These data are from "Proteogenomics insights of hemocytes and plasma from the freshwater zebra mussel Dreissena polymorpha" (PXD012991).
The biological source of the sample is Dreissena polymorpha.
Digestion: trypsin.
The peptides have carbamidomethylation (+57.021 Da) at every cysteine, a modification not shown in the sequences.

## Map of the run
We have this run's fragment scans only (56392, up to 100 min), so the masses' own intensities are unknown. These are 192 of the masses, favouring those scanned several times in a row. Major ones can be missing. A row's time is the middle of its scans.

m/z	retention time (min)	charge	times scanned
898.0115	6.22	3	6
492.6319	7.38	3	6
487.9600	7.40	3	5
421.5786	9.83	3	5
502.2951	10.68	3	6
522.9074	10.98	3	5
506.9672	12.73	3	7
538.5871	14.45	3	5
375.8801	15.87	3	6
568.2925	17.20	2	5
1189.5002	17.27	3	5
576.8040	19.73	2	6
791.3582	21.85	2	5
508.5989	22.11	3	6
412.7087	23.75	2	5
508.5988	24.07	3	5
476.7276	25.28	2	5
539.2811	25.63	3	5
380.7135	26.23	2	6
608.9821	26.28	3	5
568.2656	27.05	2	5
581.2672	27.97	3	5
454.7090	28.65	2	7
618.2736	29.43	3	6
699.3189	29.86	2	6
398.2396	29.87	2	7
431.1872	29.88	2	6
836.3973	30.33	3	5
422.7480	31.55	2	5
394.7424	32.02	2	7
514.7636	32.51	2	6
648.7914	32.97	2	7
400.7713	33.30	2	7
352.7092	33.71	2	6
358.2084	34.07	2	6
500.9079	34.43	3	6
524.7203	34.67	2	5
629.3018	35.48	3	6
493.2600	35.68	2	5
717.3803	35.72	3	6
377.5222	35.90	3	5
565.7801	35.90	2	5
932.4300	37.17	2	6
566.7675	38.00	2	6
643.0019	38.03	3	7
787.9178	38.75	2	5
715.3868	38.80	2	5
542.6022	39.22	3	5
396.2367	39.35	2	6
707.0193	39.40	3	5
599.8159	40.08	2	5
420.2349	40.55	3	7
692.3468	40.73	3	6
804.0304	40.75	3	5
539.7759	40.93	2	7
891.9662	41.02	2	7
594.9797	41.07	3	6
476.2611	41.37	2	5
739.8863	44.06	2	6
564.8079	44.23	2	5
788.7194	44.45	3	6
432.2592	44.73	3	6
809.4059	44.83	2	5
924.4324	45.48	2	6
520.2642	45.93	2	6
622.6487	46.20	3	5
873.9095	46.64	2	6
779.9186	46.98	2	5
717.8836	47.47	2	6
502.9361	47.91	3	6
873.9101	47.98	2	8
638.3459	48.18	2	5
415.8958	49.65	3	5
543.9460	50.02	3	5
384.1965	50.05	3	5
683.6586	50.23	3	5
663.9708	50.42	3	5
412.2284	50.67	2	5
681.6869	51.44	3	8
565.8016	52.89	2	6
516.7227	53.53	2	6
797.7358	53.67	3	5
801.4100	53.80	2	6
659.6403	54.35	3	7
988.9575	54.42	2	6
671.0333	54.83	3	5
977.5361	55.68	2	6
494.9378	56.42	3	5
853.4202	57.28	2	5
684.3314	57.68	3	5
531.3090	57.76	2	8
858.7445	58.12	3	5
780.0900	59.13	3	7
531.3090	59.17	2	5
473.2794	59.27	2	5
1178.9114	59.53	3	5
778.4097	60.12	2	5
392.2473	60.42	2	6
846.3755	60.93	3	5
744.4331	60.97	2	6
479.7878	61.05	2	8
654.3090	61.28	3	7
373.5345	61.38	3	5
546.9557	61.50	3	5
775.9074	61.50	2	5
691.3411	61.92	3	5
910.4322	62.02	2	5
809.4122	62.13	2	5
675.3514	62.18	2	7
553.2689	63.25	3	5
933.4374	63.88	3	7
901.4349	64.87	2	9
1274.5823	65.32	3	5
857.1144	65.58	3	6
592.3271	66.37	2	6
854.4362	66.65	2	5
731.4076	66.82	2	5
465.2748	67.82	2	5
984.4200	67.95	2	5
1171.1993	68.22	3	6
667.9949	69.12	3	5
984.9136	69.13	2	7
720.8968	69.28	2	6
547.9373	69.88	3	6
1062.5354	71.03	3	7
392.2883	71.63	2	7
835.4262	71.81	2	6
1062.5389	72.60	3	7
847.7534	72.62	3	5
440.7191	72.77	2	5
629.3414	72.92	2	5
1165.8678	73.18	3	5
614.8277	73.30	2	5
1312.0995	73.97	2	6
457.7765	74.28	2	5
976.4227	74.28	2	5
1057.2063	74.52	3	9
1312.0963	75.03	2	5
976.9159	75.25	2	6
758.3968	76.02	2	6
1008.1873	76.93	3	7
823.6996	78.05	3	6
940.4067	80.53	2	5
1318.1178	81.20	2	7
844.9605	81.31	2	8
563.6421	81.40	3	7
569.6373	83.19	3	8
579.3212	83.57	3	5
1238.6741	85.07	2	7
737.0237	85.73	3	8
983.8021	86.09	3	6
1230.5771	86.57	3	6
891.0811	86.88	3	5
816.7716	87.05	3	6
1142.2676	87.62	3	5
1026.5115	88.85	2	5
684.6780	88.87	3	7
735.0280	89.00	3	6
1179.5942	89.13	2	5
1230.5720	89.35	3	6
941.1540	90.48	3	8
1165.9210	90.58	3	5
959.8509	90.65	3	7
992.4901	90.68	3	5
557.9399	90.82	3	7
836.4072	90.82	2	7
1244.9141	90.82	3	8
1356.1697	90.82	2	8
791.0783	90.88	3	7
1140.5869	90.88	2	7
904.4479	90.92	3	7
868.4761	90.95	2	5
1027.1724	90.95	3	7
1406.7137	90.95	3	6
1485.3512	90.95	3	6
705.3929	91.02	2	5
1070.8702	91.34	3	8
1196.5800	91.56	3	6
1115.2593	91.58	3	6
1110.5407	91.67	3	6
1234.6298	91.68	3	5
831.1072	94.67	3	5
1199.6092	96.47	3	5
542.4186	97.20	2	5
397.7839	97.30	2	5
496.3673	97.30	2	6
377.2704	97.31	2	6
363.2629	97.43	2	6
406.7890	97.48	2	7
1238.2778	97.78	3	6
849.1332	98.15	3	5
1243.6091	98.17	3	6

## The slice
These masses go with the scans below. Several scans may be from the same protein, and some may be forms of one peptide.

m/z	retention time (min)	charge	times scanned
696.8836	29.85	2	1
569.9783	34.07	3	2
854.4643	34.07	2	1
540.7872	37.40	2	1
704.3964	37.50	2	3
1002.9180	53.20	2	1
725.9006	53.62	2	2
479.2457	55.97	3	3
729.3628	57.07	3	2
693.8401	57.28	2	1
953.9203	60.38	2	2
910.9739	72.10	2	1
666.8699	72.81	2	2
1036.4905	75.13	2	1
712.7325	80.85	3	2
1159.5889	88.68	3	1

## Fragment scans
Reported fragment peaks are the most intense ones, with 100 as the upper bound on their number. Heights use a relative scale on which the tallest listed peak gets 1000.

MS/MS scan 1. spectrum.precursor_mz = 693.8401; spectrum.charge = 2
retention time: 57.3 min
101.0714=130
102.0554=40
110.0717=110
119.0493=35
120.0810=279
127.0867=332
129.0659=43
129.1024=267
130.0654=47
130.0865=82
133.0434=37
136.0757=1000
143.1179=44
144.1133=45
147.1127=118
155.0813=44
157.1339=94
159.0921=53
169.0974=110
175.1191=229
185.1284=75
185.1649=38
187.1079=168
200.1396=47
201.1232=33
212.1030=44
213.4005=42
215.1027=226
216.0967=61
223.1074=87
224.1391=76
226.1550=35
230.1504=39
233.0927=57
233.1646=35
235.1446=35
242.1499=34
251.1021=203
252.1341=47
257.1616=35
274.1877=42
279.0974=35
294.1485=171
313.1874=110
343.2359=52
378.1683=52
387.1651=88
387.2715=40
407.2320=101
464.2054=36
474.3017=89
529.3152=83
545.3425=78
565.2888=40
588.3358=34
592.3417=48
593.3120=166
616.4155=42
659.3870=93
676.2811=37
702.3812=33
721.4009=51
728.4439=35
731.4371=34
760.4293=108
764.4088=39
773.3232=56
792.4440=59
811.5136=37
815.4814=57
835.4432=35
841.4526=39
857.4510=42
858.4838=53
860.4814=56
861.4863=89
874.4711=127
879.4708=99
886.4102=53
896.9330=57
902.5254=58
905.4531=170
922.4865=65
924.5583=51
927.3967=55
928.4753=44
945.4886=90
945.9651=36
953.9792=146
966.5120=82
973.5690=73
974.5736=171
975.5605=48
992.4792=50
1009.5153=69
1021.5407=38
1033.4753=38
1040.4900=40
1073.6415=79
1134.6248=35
Top hit: VDYSSAK(+43.01)WLM(+15.99)K, 0.85
From: Myosin motor domain-containing protein (DPMN_026642, A0A9D4RDQ0)
What each peak is: 129.1024 [y1-H2O], 130.0865 [y1-NH3], 136.0757 [imm Y], 147.1127 [y1], 159.0921 [imm W], 187.1079 [a2], 215.1027 [b2], 230.1504 [y2-CH4SO], 294.1485 [y2], 343.2359 [y3-CH4SO], 378.1683 [b3], 407.2320 [y3], 529.3152 [y4-CH4SO], 593.3120 [y4], 764.4088 [y5], 835.4432 [y6], 858.4838 [y7-CH4SO], 905.4531 [y7-NH3], 922.4865 [y7], 992.4792 [y8-NH3], 1009.5153 [y8]

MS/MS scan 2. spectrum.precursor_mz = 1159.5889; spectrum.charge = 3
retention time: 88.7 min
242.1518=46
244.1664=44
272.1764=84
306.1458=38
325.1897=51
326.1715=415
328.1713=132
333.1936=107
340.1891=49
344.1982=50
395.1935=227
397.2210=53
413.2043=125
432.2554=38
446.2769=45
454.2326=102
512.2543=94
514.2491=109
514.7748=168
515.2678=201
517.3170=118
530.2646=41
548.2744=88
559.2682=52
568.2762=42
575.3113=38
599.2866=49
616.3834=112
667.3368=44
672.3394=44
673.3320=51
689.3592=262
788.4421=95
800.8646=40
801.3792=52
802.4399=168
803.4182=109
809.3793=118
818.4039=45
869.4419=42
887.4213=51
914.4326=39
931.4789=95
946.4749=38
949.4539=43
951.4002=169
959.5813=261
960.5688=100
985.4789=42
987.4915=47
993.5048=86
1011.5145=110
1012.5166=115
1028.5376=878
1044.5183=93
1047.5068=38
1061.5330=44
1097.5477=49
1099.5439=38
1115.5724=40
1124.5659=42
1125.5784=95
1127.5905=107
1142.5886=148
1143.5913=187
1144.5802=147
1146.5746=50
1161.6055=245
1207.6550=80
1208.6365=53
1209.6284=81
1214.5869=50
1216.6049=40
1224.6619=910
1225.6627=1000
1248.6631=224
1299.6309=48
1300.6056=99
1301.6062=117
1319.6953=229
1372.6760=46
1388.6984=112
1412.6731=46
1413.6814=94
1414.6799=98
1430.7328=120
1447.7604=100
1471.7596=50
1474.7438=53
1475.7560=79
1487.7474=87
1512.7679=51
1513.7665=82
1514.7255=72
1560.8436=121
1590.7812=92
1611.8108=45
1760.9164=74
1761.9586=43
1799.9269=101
Top hit: WLM(+15.99)KNM(+15.99)DPLNENVVSLLQASSDPFVVAIWK, 0.90
From: Myosin motor domain-containing protein (DPMN_026642, A0A9D4RDQ0)
What each peak is: 272.1764 [a2], 333.1936 [y2], 446.2769 [y3], 517.3170 [y4], 575.3113 [b4], 616.3834 [y5], 800.8646 [b13-NH3^2+], 809.3793 [b13^2+], 951.4002 [b7], 959.5813 [y8], 1097.5477 [b9-CH4SO], 1248.6631 [y11], 1299.6309 [b23-NH3^2+], 1319.6953 [y12], 1372.6760 [b24-H2O^2+], 1430.7328 [y13-NH3], 1447.7604 [y13], 1560.8436 [y14]

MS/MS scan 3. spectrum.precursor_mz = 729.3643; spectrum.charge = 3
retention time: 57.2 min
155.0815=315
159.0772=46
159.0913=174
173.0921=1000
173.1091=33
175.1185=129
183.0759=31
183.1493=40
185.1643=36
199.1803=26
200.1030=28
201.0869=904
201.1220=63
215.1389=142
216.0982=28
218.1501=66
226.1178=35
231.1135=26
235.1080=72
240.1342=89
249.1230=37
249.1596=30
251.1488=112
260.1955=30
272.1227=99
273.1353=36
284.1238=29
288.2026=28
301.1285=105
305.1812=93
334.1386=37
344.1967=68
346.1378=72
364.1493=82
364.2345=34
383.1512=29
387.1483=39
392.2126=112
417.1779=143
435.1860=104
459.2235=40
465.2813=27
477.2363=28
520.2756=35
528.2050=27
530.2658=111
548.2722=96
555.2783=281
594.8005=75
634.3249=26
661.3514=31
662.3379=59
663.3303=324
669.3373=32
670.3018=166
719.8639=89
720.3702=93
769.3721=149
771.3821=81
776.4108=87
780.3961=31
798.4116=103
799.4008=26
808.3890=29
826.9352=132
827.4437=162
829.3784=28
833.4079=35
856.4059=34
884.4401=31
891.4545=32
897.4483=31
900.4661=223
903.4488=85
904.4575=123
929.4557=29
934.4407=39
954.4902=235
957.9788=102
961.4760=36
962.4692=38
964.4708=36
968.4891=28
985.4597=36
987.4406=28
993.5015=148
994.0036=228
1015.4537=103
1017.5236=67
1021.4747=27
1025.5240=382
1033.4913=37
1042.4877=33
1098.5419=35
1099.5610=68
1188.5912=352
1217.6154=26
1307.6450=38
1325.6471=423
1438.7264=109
Top hit: AEADFTLIHYAGKVDYSSAK, 0.99
From: Myosin motor domain-containing protein (DPMN_026642, A0A9D4RDQ0)
What each peak is: 159.0772 [SA internal], 173.0921 [a2], 183.0759 [b2-H2O], 201.0869 [b2], 201.1220 [y2-NH3], 215.1389 [TL internal], 218.1501 [y2], 231.1135 [FT-H2O internal], 235.1080 [YA internal], 249.1230 [FT internal], 251.1488 [IH internal], 272.1227 [b3], 273.1353 [HY-CO internal], 301.1285 [HY internal], 305.1812 [y3], 334.1386 [ADF internal], 346.1378 [DFT-H2O internal], 364.1493 [DFT internal], 364.2345 [LIH internal], 387.1483 [b4], 392.2126 [y4], 435.1860 [ADFT internal], 465.2813 [TLIH internal], 477.2363 [DFTL internal], 555.2783 [y5], 594.8005 [y11^2+], 663.3303 [y12^2+], 670.3018 [y6], 719.8639 [y13^2+], 720.3702 [y13^2+ M+1], 769.3721 [y7], 776.4108 [y14^2+], 826.9352 [y15^2+], 827.4437 [y15^2+ M+1], 891.4545 [y16-H2O^2+], 900.4661 [y16^2+], 954.4902 [y9], 957.9788 [y17^2+], 993.5015 [y18^2+], 994.0036 [y18^2+ M+1], 1025.5240 [y10], 1188.5912 [y11], 1307.6450 [y12-H2O], 1325.6471 [y12], 1438.7264 [y13]

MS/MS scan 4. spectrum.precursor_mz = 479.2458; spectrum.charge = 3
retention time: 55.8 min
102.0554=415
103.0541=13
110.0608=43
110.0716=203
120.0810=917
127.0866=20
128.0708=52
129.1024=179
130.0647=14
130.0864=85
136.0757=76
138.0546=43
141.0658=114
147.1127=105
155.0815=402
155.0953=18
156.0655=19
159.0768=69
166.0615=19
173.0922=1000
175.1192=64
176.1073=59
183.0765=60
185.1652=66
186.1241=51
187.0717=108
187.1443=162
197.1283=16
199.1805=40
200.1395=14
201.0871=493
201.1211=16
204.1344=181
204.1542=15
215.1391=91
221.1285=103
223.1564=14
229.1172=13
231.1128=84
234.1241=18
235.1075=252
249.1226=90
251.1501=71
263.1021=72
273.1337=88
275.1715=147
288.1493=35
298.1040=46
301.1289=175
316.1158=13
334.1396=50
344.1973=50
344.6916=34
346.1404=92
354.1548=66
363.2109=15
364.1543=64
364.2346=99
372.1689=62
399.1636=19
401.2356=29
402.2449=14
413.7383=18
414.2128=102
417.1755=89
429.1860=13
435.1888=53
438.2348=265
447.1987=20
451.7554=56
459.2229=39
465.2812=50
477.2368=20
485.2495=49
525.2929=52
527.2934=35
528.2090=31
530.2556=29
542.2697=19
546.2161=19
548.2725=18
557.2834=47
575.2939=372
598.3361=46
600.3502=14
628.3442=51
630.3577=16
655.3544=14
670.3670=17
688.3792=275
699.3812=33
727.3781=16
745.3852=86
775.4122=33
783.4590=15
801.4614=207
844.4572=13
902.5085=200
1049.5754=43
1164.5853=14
Compared with scan 3, the neutral mass is about 750.36 Da lighter. Recurring here: that scan's b2. Moved by the same mass, divided by the ion's charge: that scan's y9 to 204.1344 (y2 here), y10 to 275.1715 (y3 here), y11 to 438.2348 (y4 here), y12 to 575.2939 (y5 here), y12^2+ to 288.1493 (y5^2+ here).
Top hit: AEADFTLIHYAGK, 0.99
From: Myosin motor domain-containing protein (DPMN_026642, A0A9D4RDQ0)
What each peak is: 102.0554 [imm E], 110.0716 [imm H], 120.0810 [imm F], 129.1024 [y1-H2O], 130.0864 [y1-NH3], 136.0757 [imm Y], 147.1127 [y1], 159.0768 [AD-CO internal], 173.0922 [a2], 183.0765 [b2-H2O], 186.1241 [y2-H2O], 187.0717 [AD internal], 187.1443 [TL-CO internal], 197.1283 [TL-H2O internal], 201.0871 [b2], 204.1344 [y2], 215.1391 [TL internal], 221.1285 [FT-CO internal], 223.1564 [IH-CO internal], 231.1128 [FT-H2O internal], 235.1075 [YA internal], 249.1226 [FT internal], 251.1501 [IH internal], 263.1021 [DF internal], 273.1337 [HY-CO internal], 275.1715 [y3], 288.1493 [y5^2+], 298.1040 [EAD-H2O internal], 301.1289 [HY internal], 316.1158 [EAD internal], 334.1396 [ADF internal], 344.6916 [y6^2+], 364.2346 [LIH internal], 372.1689 [HYA internal], 401.2356 [y7^2+], 414.2128 [IHY internal], 429.1860 [HYAG internal], 435.1888 [ADFT internal], 438.2348 [y4], 451.7554 [y8^2+], 465.2812 [TLIH internal], 477.2368 [DFTL internal], 485.2495 [IHYA internal], 525.2929 [y9^2+], 575.2939 [y5], 688.3792 [y6], 801.4614 [y7], 902.5085 [y8], 1049.5754 [y9]

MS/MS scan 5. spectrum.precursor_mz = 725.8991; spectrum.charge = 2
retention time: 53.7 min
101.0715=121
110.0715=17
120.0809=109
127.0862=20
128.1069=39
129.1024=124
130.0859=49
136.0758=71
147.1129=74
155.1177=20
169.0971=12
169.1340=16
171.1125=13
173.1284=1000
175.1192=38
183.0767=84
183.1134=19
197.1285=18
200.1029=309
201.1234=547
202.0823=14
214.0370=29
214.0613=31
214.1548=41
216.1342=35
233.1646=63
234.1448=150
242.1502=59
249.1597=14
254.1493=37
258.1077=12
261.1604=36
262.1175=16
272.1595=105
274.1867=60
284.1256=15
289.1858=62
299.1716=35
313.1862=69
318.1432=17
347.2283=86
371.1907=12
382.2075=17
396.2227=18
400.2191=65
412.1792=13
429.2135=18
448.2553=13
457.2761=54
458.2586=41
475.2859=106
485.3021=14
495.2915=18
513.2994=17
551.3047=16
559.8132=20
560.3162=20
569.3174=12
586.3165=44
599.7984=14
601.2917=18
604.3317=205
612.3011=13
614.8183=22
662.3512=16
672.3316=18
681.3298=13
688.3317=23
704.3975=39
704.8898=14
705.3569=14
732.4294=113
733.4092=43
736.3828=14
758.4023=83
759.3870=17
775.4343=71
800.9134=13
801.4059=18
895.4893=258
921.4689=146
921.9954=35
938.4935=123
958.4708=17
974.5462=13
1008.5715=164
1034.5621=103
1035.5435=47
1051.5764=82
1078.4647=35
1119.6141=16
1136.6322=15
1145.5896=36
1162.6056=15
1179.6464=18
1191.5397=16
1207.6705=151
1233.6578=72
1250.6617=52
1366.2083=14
Top hit: TVAQLYK(+43.01)EQLSK, 0.90
From: Myosin motor domain-containing protein (DPMN_026642, A0A9D4RDQ0)
What each peak is: 101.0715 [imm Q], 129.1024 [y1-H2O], 130.0859 [y1-NH3], 136.0758 [imm Y], 147.1129 [y1], 171.1125 [VA internal], 173.1284 [a2], 183.1134 [b2-H2O], 200.1029 [AQ internal], 201.1234 [b2], 214.1548 [QL-CO internal], 216.1342 [y2-H2O], 234.1448 [y2], 242.1502 [QL internal], 254.1493 [b3-H2O], 258.1077 [EQ internal], 272.1595 [b3], 299.1716 [VAQ internal], 313.1862 [AQL internal], 347.2283 [y3], 371.1907 [EQL internal], 382.2075 [b4-H2O], 400.2191 [b4], 448.2553 [LYK(+43.01) internal], 457.2761 [y4-H2O], 458.2586 [y4-NH3], 475.2859 [y4], 495.2915 [b5-H2O], 513.2994 [b5], 586.3165 [y5-H2O], 604.3317 [y5], 758.4023 [y6-NH3], 775.4343 [y6], 921.4689 [y7-NH3], 938.4935 [y7], 1034.5621 [y8-NH3], 1051.5764 [y8], 1162.6056 [y9-NH3], 1179.6464 [y9], 1233.6578 [y10-NH3], 1250.6617 [y10]

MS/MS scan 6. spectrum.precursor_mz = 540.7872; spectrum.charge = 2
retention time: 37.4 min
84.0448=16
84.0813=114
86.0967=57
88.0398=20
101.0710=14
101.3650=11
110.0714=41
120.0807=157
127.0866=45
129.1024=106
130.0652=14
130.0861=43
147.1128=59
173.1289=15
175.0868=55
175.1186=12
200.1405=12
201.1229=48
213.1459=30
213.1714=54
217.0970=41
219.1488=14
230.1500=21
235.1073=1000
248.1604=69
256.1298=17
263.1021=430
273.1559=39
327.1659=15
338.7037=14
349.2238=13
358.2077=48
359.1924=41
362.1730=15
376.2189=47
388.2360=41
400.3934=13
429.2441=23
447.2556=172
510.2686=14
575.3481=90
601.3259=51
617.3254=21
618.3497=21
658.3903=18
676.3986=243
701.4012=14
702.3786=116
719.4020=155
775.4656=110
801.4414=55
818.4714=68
Top hit: DFVTK(+43.01)AQTK, 0.90
From: Myosin motor domain-containing protein (DPMN_026642, A0A9D4RDQ0)
What each peak is: 84.0448 [imm Q-NH3], 84.0813 [imm K-NH3], 88.0398 [a1], 101.0710 [imm Q], 120.0807 [imm F], 129.1024 [y1-H2O], 130.0861 [y1-NH3], 147.1128 [y1], 173.1289 [VT-CO internal], 201.1229 [VT internal], 230.1500 [y2-H2O], 235.1073 [a2], 248.1604 [y2], 263.1021 [b2], 273.1559 [TK(+43.01) internal], 358.2077 [y3-H2O], 359.1924 [y3-NH3], 362.1730 [b3], 376.2189 [y3], 429.2441 [y4-H2O], 447.2556 [y4], 601.3259 [y5-NH3], 618.3497 [y5], 702.3786 [y6-NH3], 719.4020 [y6], 801.4414 [y7-NH3], 818.4714 [y7]

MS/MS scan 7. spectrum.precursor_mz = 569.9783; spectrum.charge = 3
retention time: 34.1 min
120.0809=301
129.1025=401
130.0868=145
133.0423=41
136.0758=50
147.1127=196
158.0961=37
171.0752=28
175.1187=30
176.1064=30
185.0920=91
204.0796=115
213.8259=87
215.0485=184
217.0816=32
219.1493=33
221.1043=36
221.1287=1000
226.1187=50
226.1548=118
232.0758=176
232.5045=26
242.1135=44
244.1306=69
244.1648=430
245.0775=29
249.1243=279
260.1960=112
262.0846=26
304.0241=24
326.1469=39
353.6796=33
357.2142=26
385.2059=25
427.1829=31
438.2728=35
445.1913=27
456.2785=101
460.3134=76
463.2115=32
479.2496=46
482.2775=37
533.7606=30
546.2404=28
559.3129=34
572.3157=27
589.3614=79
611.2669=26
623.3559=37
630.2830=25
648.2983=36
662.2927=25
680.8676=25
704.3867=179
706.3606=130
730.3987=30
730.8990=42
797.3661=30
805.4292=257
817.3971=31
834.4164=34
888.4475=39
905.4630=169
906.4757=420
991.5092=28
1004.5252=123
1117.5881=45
Top hit: TFVDKLVAQHSTHPK, 0.99
From: Myosin motor domain-containing protein (DPMN_026642, A0A9D4RDQ0)
What each peak is: 120.0809 [imm F], 129.1025 [y1-H2O], 130.0868 [y1-NH3], 147.1127 [y1], 221.1287 [a2], 226.1548 [y2-H2O], 244.1306 [DK internal], 244.1648 [y2], 249.1243 [b2], 326.1469 [HST internal], 353.6796 [y6^2+], 357.2142 [DKL internal], 456.2785 [VDKL internal], 463.2115 [b4], 482.2775 [y4], 559.3129 [y10^2+], 623.3559 [y11^2+], 680.8676 [y12^2+], 704.3867 [b6], 706.3606 [y6], 730.3987 [y13^2+], 730.8990 [y13^2+ M+1], 817.3971 [y7-NH3], 834.4164 [y7], 888.4475 [y8-NH3], 905.4630 [y8], 1004.5252 [y9]

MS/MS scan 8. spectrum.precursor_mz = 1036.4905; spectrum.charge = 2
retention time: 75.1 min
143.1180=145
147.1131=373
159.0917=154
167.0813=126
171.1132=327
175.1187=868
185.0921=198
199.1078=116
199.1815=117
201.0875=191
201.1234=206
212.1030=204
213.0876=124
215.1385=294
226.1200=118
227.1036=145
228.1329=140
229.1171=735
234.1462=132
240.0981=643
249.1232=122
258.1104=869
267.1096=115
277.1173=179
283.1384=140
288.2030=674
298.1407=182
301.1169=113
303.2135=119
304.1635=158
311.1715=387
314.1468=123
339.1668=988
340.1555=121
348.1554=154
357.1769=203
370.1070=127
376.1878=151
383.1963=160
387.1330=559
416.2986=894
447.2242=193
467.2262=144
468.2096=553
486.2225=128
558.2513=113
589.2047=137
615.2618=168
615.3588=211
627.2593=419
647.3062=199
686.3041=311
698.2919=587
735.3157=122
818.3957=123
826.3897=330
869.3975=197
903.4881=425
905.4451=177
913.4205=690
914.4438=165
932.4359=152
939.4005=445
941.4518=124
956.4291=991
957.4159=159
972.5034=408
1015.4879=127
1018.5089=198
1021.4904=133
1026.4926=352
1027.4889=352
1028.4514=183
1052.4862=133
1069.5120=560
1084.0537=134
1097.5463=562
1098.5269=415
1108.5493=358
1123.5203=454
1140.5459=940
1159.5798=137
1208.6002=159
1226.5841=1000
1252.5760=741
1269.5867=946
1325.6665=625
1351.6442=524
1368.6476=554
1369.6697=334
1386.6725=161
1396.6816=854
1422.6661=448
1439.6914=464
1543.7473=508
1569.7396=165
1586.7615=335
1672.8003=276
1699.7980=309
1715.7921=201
Top hit: EQVEFAVEAISK(+43.01)ACYER, 0.90
From: Myosin motor domain-containing protein (DPMN_026642, A0A9D4RDQ0)
What each peak is: 143.1180 [AV-CO internal], 171.1132 [AV internal], 175.1187 [y1], 201.0875 [EA internal], 201.1234 [IS internal], 228.1329 [QV internal], 229.1171 [VE internal], 240.0981 [b2-H2O], 249.1232 [EF-CO internal], 258.1104 [b2], 277.1173 [EF internal], 304.1635 [y2], 339.1668 [b3-H2O], 340.1555 [b3-NH3], 348.1554 [EFA internal], 357.1769 [b3], 376.1878 [VEF internal], 447.2242 [VEFA internal], 467.2262 [y3], 468.2096 [b4-H2O], 486.2225 [b4], 627.2593 [y4], 686.3041 [b6-H2O], 698.2919 [y5], 869.3975 [y6], 932.4359 [b8], 939.4005 [y7-NH3], 956.4291 [y7], 1027.4889 [parent-H2O^2+], 1052.4862 [y8-NH3], 1069.5120 [y8], 1123.5203 [y9-NH3], 1140.5459 [y9], 1252.5760 [y10-NH3], 1269.5867 [y10], 1351.6442 [y11-NH3], 1368.6476 [y11], 1422.6661 [y12-NH3], 1439.6914 [y12], 1569.7396 [y13-NH3], 1586.7615 [y13], 1715.7921 [y14]

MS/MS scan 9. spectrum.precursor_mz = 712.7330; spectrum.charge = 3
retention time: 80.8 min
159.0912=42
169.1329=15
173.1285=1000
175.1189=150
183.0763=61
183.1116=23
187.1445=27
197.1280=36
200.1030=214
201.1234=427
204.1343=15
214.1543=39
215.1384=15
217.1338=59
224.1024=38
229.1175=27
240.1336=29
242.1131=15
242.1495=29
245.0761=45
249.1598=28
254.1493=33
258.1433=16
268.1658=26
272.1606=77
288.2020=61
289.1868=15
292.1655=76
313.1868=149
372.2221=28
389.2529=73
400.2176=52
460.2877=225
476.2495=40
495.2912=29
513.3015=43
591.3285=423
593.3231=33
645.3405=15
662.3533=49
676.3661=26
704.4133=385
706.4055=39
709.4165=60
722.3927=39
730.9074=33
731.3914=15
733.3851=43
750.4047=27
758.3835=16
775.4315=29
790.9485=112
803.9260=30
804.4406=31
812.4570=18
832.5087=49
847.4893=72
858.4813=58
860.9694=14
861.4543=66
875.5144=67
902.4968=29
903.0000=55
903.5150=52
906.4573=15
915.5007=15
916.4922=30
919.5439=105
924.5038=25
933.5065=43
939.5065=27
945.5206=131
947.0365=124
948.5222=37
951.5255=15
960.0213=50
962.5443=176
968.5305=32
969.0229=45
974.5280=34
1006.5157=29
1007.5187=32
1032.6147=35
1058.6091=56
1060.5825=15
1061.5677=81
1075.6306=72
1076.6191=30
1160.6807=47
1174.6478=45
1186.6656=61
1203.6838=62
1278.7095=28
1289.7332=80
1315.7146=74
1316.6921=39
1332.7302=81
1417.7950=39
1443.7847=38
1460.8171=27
Relative to scan 5, this peptide measures about 685.39 Da heavier. Shared peaks include that scan's b2, b3, b4 and b5. Moved by the same mass: that scan's y6 to 1460.8171 (y12 here).
Top hit: TVAQLYKEQLSK(+43.01)LMATLR, 0.90
From: Myosin motor domain-containing protein (DPMN_026642, A0A9D4RDQ0)
What each peak is: 173.1285 [a2], 175.1189 [y1], 183.1116 [b2-H2O], 187.1445 [TL-CO internal], 197.1280 [TL-H2O internal], 200.1030 [AQ internal], 201.1234 [b2], 214.1543 [QL-CO internal], 215.1384 [TL internal], 240.1336 [KE-H2O internal], 242.1495 [QL internal], 254.1493 [b3-H2O], 258.1433 [KE internal], 272.1606 [b3], 288.2020 [y2], 292.1655 [YK internal], 313.1868 [AQL internal], 372.2221 [y3-NH3], 389.2529 [y3], 400.2176 [b4], 460.2877 [y4], 476.2495 [AQLY internal], 495.2912 [b5-H2O], 513.3015 [b5], 591.3285 [y5], 676.3661 [b6], 704.4133 [y6], 803.9260 [y13-NH3^2+], 858.4813 [y7-NH3], 875.5144 [y7], 915.5007 [b8-H2O], 924.5038 [y15-NH3^2+], 933.5065 [b8], 945.5206 [y8-NH3], 960.0213 [y16-NH3^2+], 962.5443 [y8], 968.5305 [y16^2+], 1058.6091 [y9-NH3], 1061.5677 [b9], 1075.6306 [y9], 1174.6478 [b10], 1186.6656 [y10-NH3], 1203.6838 [y10], 1315.7146 [y11-NH3], 1332.7302 [y11], 1443.7847 [y12-NH3], 1460.8171 [y12]

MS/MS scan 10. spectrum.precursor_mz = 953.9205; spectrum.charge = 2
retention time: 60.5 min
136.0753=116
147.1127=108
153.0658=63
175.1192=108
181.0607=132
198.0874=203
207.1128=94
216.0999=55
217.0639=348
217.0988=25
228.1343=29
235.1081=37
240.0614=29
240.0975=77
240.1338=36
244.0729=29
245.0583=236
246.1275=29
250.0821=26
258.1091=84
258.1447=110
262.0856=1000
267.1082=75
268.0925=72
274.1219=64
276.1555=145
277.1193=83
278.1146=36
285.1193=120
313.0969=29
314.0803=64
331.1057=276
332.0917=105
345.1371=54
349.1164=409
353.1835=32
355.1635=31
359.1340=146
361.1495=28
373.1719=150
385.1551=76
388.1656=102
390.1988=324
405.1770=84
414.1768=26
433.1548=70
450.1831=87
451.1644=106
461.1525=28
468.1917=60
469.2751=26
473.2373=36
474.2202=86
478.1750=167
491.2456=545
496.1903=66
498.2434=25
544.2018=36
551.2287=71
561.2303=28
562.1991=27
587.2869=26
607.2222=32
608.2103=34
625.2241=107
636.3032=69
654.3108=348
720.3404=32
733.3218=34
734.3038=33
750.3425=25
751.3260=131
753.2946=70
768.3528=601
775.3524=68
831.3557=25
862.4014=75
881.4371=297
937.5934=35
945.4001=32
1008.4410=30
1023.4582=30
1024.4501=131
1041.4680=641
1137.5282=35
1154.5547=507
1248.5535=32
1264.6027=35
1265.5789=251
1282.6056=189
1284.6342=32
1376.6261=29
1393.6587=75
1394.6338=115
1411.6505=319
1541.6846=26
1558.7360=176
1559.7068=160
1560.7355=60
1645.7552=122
Top hit: M(+15.99)NSFEQLCINYTNEK, 0.99
From: Myosin motor domain-containing protein (DPMN_026642, A0A9D4RDQ0)
What each peak is: 136.0753 [imm Y], 147.1127 [y1], 198.0874 [b2-CH4SO], 207.1128 [SF-CO internal], 216.0999 [TN internal], 217.0988 [SF-H2O internal], 228.1343 [IN internal], 235.1081 [SF internal], 240.0975 [EQ-H2O internal], 244.0729 [b2-H2O], 245.0583 [b2-NH3], 246.1275 [LC-CO internal], 258.1091 [EQ internal], 258.1447 [y2-H2O], 262.0856 [b2], 274.1219 [LC internal], 276.1555 [y2], 277.1193 [FE internal], 278.1146 [NY internal], 285.1193 [b3-CH4SO], 331.1057 [b3-H2O], 332.0917 [b3-NH3], 349.1164 [b3], 373.1719 [y3-NH3], 388.1656 [CIN internal], 390.1988 [y3], 405.1770 [FEQ internal], 468.1917 [a4], 473.2373 [y4-H2O], 474.2202 [y4-NH3], 478.1750 [b4-H2O], 491.2456 [y4], 496.1903 [b4], 551.2287 [CINY internal], 561.2303 [b5-CH4SO], 607.2222 [b5-H2O], 625.2241 [b5], 636.3032 [y5-H2O], 654.3108 [y5], 750.3425 [y6-H2O], 751.3260 [y6-NH3], 753.2946 [b6], 768.3528 [y6], 881.4371 [y7], 945.4001 [parent-NH3^2+], 1023.4582 [y8-H2O], 1024.4501 [y8-NH3], 1041.4680 [y8], 1137.5282 [y9-NH3], 1154.5547 [y9], 1264.6027 [y10-H2O], 1265.5789 [y10-NH3], 1282.6056 [y10], 1394.6338 [y11-NH3], 1411.6505 [y11], 1541.6846 [y12-NH3], 1558.7360 [y12], 1645.7552 [y13]

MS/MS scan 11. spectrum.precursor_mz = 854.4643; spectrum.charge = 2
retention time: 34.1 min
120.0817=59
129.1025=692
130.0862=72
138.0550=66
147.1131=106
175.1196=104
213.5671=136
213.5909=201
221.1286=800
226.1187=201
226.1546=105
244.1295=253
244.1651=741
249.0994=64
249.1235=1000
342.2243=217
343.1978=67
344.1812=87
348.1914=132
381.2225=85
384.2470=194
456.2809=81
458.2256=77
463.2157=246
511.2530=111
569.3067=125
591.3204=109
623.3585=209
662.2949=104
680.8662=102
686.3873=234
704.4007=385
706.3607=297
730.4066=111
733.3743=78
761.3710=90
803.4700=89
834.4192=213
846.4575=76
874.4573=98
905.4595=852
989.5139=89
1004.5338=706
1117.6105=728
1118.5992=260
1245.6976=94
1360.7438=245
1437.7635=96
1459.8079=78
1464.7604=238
Same neutral mass as scan 7, in a different charge state and at about the same time. Recurring here: that scan's y2, y6, y7, y8, y9, y11^2+, y12^2+ and y13^2+.
Top hit: TFVDKLVAQHSTHPK, 0.99
From: Myosin motor domain-containing protein (DPMN_026642, A0A9D4RDQ0)
What each peak is: 120.0817 [imm F], 129.1025 [y1-H2O], 130.0862 [y1-NH3], 147.1131 [y1], 221.1286 [a2], 226.1546 [y2-H2O], 244.1295 [DK internal], 244.1651 [y2], 249.1235 [b2], 343.1978 [VDK internal], 348.1914 [b3], 381.2225 [y3], 456.2809 [VDKL internal], 463.2157 [b4], 569.3067 [y5], 591.3204 [b5], 623.3585 [y11^2+], 680.8662 [y12^2+], 686.3873 [b6-H2O], 704.4007 [b6], 706.3607 [y6], 730.4066 [y13^2+], 803.4700 [b7], 834.4192 [y7], 905.4595 [y8], 1004.5338 [y9], 1117.6105 [y10], 1245.6976 [y11], 1360.7438 [y12], 1459.8079 [y13], 1464.7604 [b13]

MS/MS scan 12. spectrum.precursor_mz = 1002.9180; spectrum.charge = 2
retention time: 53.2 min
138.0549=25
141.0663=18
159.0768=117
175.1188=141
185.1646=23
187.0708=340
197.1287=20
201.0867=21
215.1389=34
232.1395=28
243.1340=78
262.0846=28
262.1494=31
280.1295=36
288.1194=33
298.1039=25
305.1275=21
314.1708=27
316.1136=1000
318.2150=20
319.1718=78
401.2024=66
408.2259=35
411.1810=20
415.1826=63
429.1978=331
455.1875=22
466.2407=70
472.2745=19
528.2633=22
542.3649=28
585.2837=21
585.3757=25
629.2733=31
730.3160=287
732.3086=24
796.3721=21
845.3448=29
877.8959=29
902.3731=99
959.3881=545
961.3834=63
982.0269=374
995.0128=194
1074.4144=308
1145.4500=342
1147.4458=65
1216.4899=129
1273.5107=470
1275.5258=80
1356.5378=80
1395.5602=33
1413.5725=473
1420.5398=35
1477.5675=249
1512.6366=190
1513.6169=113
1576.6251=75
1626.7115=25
Top hit: DAEIVGM(+15.99)GAADGGDTM(+31.99)FGSR, 0.90
From: Myosin motor domain-containing protein (DPMN_026642, A0A9D4RDQ0)
What each peak is: 159.0768 [a2], 175.1188 [y1], 187.0708 [b2], 201.0867 [AE internal], 215.1389 [EI-CO internal], 243.1340 [EI internal], 262.0846 [GM(+15.99)G internal], 262.1494 [y2], 288.1194 [a3], 298.1039 [b3-H2O], 314.1708 [AEI internal], 316.1136 [b3], 319.1718 [y3], 401.2024 [a4], 429.1978 [b4], 466.2407 [y4], 528.2633 [b5], 585.2837 [b6], 629.2733 [y5], 730.3160 [y6], 845.3448 [y7], 902.3731 [y8], 959.3881 [y9], 1074.4144 [y10], 1145.4500 [y11], 1216.4899 [y12], 1273.5107 [y13], 1275.5258 [b14], 1413.5725 [y15-CH4SO], 1420.5398 [y14], 1477.5675 [y15], 1512.6366 [y16-CH4SO], 1576.6251 [y16]

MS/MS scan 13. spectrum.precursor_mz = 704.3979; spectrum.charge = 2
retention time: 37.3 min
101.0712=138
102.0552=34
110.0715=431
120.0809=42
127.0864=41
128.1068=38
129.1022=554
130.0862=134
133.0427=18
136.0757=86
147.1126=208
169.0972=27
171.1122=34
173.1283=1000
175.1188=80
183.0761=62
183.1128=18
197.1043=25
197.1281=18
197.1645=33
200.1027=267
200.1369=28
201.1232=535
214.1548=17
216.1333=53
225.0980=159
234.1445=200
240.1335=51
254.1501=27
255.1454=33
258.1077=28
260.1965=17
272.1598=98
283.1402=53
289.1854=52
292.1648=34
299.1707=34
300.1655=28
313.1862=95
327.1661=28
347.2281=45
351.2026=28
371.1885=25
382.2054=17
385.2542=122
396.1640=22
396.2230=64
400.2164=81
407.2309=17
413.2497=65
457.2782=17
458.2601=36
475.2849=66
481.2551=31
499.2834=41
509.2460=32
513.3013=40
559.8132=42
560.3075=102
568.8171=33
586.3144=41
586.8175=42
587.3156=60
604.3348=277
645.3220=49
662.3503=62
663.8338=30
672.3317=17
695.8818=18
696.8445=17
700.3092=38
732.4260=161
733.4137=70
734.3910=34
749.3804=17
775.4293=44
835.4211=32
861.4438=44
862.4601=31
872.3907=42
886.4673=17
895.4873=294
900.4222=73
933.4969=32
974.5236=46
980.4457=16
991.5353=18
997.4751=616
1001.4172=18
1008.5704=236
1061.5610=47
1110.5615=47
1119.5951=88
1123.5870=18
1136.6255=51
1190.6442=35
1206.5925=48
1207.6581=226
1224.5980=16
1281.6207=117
Compared with scan 5, the neutral mass is about 43.00 Da lighter. Recurring here: that scan's b3, b4, b5, y1, y2, y3, y4 and y5. Moved by the same mass: scan 5's y6 to 732.4260, y7 to 895.4873, y8 to 1008.5704, y9 to 1136.6255, y10 to 1207.6581.
Top hit: TVAQLYKEQLSK, 0.99
From: Myosin motor domain-containing protein (DPMN_026642, A0A9D4RDQ0)
What each peak is: 101.0712 [imm Q], 102.0552 [imm E], 129.1022 [y1-H2O], 130.0862 [y1-NH3], 136.0757 [imm Y], 147.1126 [y1], 171.1122 [VA internal], 173.1283 [a2], 183.1128 [b2-H2O], 200.1027 [AQ internal], 201.1232 [b2], 216.1333 [y2-H2O], 234.1445 [y2], 254.1501 [b3-H2O], 258.1077 [EQ internal], 272.1598 [b3], 292.1648 [YK internal], 299.1707 [VAQ internal], 313.1862 [AQL internal], 347.2281 [y3], 371.1885 [EQL internal], 382.2054 [b4-H2O], 400.2164 [b4], 457.2782 [y4-H2O], 458.2601 [y4-NH3], 475.2849 [y4], 499.2834 [KEQL internal], 513.3013 [b5], 559.8132 [y9-H2O^2+], 560.3075 [y9-NH3^2+], 568.8171 [y9^2+], 586.3144 [y5-H2O], 604.3348 [y5], 695.8818 [parent-NH3^2+], 732.4260 [y6], 895.4873 [y7], 933.4969 [b8], 991.5353 [y8-NH3], 1008.5704 [y8], 1061.5610 [b9], 1119.5951 [y9-NH3], 1136.6255 [y9], 1190.6442 [y10-NH3], 1207.6581 [y10]
Looks chimeric with: HSGNITFDEM(+15.99)IK, 2+, precursor 704.33. Ions: 225.0980 [b2], 260.1965 [y2], 396.1640 [b4], 407.2309 [y3], 509.2460 [b5], 872.3907 [b8]

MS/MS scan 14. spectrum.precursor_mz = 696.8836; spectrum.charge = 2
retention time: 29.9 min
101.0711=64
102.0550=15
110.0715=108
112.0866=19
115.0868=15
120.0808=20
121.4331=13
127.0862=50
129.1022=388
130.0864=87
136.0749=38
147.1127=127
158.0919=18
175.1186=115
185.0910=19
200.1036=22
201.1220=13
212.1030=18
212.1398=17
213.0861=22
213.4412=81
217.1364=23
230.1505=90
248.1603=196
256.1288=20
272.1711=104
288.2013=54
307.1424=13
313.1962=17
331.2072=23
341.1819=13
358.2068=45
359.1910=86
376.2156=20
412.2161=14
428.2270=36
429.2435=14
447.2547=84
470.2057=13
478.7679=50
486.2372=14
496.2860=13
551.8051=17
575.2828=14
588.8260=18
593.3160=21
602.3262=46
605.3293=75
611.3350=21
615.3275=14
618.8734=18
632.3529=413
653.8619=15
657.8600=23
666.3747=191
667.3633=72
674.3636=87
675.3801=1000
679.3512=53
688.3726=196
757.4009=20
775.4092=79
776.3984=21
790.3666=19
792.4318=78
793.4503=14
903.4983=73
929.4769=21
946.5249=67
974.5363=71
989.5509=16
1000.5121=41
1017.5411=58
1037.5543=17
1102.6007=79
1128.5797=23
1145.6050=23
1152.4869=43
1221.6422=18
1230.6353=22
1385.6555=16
Compared with scan 6, the neutral mass is about 312.19 Da heavier. Shared peaks include that scan's y1, y2, y3 and y4. Moved by the same mass: scan 6's b2 to 575.2828 (b5 here), b3 to 674.3636 (b6 here).
Top hit: VGRDFVTK(+43.01)AQTK, 0.90
From: Myosin motor domain-containing protein (DPMN_026642, A0A9D4RDQ0)
What each peak is: 101.0711 [imm Q], 112.0866 [imm R-NH3], 120.0808 [imm F], 129.1022 [a2], 130.0864 [y1-NH3], 147.1127 [y1], 230.1505 [y2-H2O], 248.1603 [y2], 313.1962 [b3], 358.2068 [y3-H2O], 359.1910 [y3-NH3], 376.2156 [y3], 428.2270 [b4], 429.2435 [y4-H2O], 447.2547 [y4], 575.2828 [b5], 615.3275 [b11-NH3^2+], 674.3636 [b6], 688.3726 [parent-NH3^2+], 757.4009 [b7-H2O], 775.4092 [b7], 929.4769 [b8-NH3], 946.5249 [b8], 989.5509 [a9], 1000.5121 [b9-NH3], 1017.5411 [b9], 1128.5797 [b10-NH3], 1145.6050 [b10]

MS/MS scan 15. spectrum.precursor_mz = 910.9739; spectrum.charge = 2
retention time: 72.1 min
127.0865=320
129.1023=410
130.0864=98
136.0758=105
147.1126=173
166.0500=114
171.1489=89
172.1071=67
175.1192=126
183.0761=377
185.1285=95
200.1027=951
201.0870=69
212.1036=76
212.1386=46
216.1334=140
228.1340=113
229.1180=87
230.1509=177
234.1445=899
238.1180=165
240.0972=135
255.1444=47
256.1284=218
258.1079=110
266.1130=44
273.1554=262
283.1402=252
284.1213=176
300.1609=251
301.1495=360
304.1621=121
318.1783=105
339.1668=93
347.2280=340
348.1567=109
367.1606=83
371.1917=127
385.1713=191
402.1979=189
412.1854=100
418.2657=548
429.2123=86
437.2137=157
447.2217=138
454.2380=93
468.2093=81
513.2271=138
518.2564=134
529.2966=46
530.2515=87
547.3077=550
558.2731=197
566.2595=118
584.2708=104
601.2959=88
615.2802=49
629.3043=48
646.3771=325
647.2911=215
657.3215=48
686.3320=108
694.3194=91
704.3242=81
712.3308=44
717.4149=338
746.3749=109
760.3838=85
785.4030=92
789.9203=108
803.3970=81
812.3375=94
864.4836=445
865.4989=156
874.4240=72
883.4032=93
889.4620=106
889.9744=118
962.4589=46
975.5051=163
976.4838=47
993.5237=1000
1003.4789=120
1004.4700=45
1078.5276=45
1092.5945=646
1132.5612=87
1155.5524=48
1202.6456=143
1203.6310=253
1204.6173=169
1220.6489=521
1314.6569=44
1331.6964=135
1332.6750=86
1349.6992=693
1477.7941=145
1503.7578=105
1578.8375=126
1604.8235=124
Top hit: AQTK(+43.01)EQVEFAVEAISK, 0.90
From: Myosin motor domain-containing protein (DPMN_026642, A0A9D4RDQ0)
What each peak is: 129.1023 [y1-H2O], 130.0864 [y1-NH3], 147.1126 [y1], 172.1071 [a2], 183.0761 [b2-NH3], 185.1285 [AI internal], 200.1027 [b2], 201.0870 [EA internal], 216.1334 [y2-H2O], 228.1340 [QV internal], 229.1180 [VE internal], 234.1445 [y2], 240.0972 [EQ-H2O internal], 258.1079 [EQ internal], 273.1554 [a3], 283.1402 [b3-H2O], 284.1213 [b3-NH3], 301.1495 [b3], 318.1783 [FAV internal], 347.2280 [y3], 348.1567 [EFA internal], 371.1917 [AVEA internal], 402.1979 [TK(+43.01)E internal], 418.2657 [y4], 447.2217 [VEFA internal], 454.2380 [b4-H2O], 529.2966 [y5-H2O], 547.3077 [y5], 584.2708 [b5-NH3], 601.2959 [b5], 629.3043 [b11-NH3^2+], 646.3771 [y6], 712.3308 [b6-NH3], 717.4149 [y7], 785.4030 [b14-H2O^2+], 864.4836 [y8], 975.5051 [y9-H2O], 993.5237 [y9], 1092.5945 [y10], 1202.6456 [y11-H2O], 1203.6310 [y11-NH3], 1220.6489 [y11], 1332.6750 [y12-NH3], 1349.6992 [y12], 1503.7578 [y13-NH3], 1604.8235 [y14-NH3]

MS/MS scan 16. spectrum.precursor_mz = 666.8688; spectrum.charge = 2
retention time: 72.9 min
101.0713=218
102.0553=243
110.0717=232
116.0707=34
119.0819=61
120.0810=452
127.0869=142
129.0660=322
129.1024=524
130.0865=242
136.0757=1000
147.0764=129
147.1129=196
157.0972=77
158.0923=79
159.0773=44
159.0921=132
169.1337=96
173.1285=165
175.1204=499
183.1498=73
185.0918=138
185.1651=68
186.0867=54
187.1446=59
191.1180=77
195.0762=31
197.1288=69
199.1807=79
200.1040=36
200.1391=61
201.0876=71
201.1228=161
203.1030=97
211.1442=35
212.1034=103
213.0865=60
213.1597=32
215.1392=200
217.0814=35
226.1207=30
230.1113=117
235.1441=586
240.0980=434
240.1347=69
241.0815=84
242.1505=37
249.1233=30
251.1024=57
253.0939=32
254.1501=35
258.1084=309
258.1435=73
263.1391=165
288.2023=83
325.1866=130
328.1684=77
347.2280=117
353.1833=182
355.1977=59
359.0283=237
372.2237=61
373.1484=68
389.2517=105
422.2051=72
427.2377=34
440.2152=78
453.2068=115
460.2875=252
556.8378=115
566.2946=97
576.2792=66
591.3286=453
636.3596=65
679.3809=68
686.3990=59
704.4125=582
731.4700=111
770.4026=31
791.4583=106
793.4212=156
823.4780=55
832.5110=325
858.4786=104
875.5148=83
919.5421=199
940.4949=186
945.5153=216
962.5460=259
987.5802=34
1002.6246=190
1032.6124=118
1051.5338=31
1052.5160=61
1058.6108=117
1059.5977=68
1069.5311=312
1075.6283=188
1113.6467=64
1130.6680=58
Relative to scan 9, the neutral mass is about 803.45 Da lighter. Shared peaks include that scan's y2, y3, y4, y5, y6, y7, y8 and y9. Moved by the same mass: scan 9's b9 to 258.1084 (b2 here).
Top hit: EQLSK(+43.01)LMATLR, 0.90
From: Myosin motor domain-containing protein (DPMN_026642, A0A9D4RDQ0)
What each peak is: 101.0713 [imm Q], 102.0553 [a1], 158.0923 [y1-NH3], 175.1204 [y1], 230.1113 [a2], 240.0980 [b2-H2O], 241.0815 [b2-NH3], 258.1084 [b2], 288.2023 [y2], 353.1833 [b3-H2O], 372.2237 [y3-NH3], 389.2517 [y3], 440.2152 [b4-H2O], 460.2875 [y4], 591.3286 [y5], 686.3990 [y6-H2O], 704.4125 [y6], 858.4786 [y7-NH3], 875.5148 [y7], 945.5153 [y8-NH3], 962.5460 [y8], 1058.6108 [y9-NH3], 1075.6283 [y9]

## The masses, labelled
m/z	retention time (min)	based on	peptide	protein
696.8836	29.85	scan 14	VGRDFVTK(+43.01)AQTK	Myosin motor domain-containing protein (A0A9D4RDQ0)
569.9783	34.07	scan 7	TFVDKLVAQHSTHPK	Myosin motor domain-containing protein (A0A9D4RDQ0)
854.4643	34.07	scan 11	TFVDKLVAQHSTHPK	Myosin motor domain-containing protein (A0A9D4RDQ0)
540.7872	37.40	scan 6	DFVTK(+43.01)AQTK	Myosin motor domain-containing protein (A0A9D4RDQ0)
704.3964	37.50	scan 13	TVAQLYKEQLSK	Myosin motor domain-containing protein (A0A9D4RDQ0)
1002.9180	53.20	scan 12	DAEIVGM(+15.99)GAADGGDTM(+31.99)FGSR	Myosin motor domain-containing protein (A0A9D4RDQ0)
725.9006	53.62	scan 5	TVAQLYK(+43.01)EQLSK	Myosin motor domain-containing protein (A0A9D4RDQ0)
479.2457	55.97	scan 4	AEADFTLIHYAGK	Myosin motor domain-containing protein (A0A9D4RDQ0)
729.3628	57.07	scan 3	AEADFTLIHYAGKVDYSSAK	Myosin motor domain-containing protein (A0A9D4RDQ0)
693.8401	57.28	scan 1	VDYSSAK(+43.01)WLM(+15.99)K	Myosin motor domain-containing protein (A0A9D4RDQ0)
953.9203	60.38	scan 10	M(+15.99)NSFEQLCINYTNEK	Myosin motor domain-containing protein (A0A9D4RDQ0)
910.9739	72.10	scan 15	AQTK(+43.01)EQVEFAVEAISK	Myosin motor domain-containing protein (A0A9D4RDQ0)
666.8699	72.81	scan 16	EQLSK(+43.01)LMATLR	Myosin motor domain-containing protein (A0A9D4RDQ0)
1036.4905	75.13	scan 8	EQVEFAVEAISK(+43.01)ACYER	Myosin motor domain-containing protein (A0A9D4RDQ0)
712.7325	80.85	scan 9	TVAQLYKEQLSK(+43.01)LMATLR	Myosin motor domain-containing protein (A0A9D4RDQ0)
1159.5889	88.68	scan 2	WLM(+15.99)KNM(+15.99)DPLNENVVSLLQASSDPFVVAIWK	Myosin motor domain-containing protein (A0A9D4RDQ0)

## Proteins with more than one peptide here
- Scans 1, 2, 3, 4, 5, 6, 7, 8, 9, 10, 11, 12, 13, 14, 15 and 16: 14 peptides of Myosin motor domain-containing protein (DPMN_026642, A0A9D4RDQ0). These scans cover residues 304-332, 369-383, 446-460, 468-537 and 545-562 of its 1856 residues.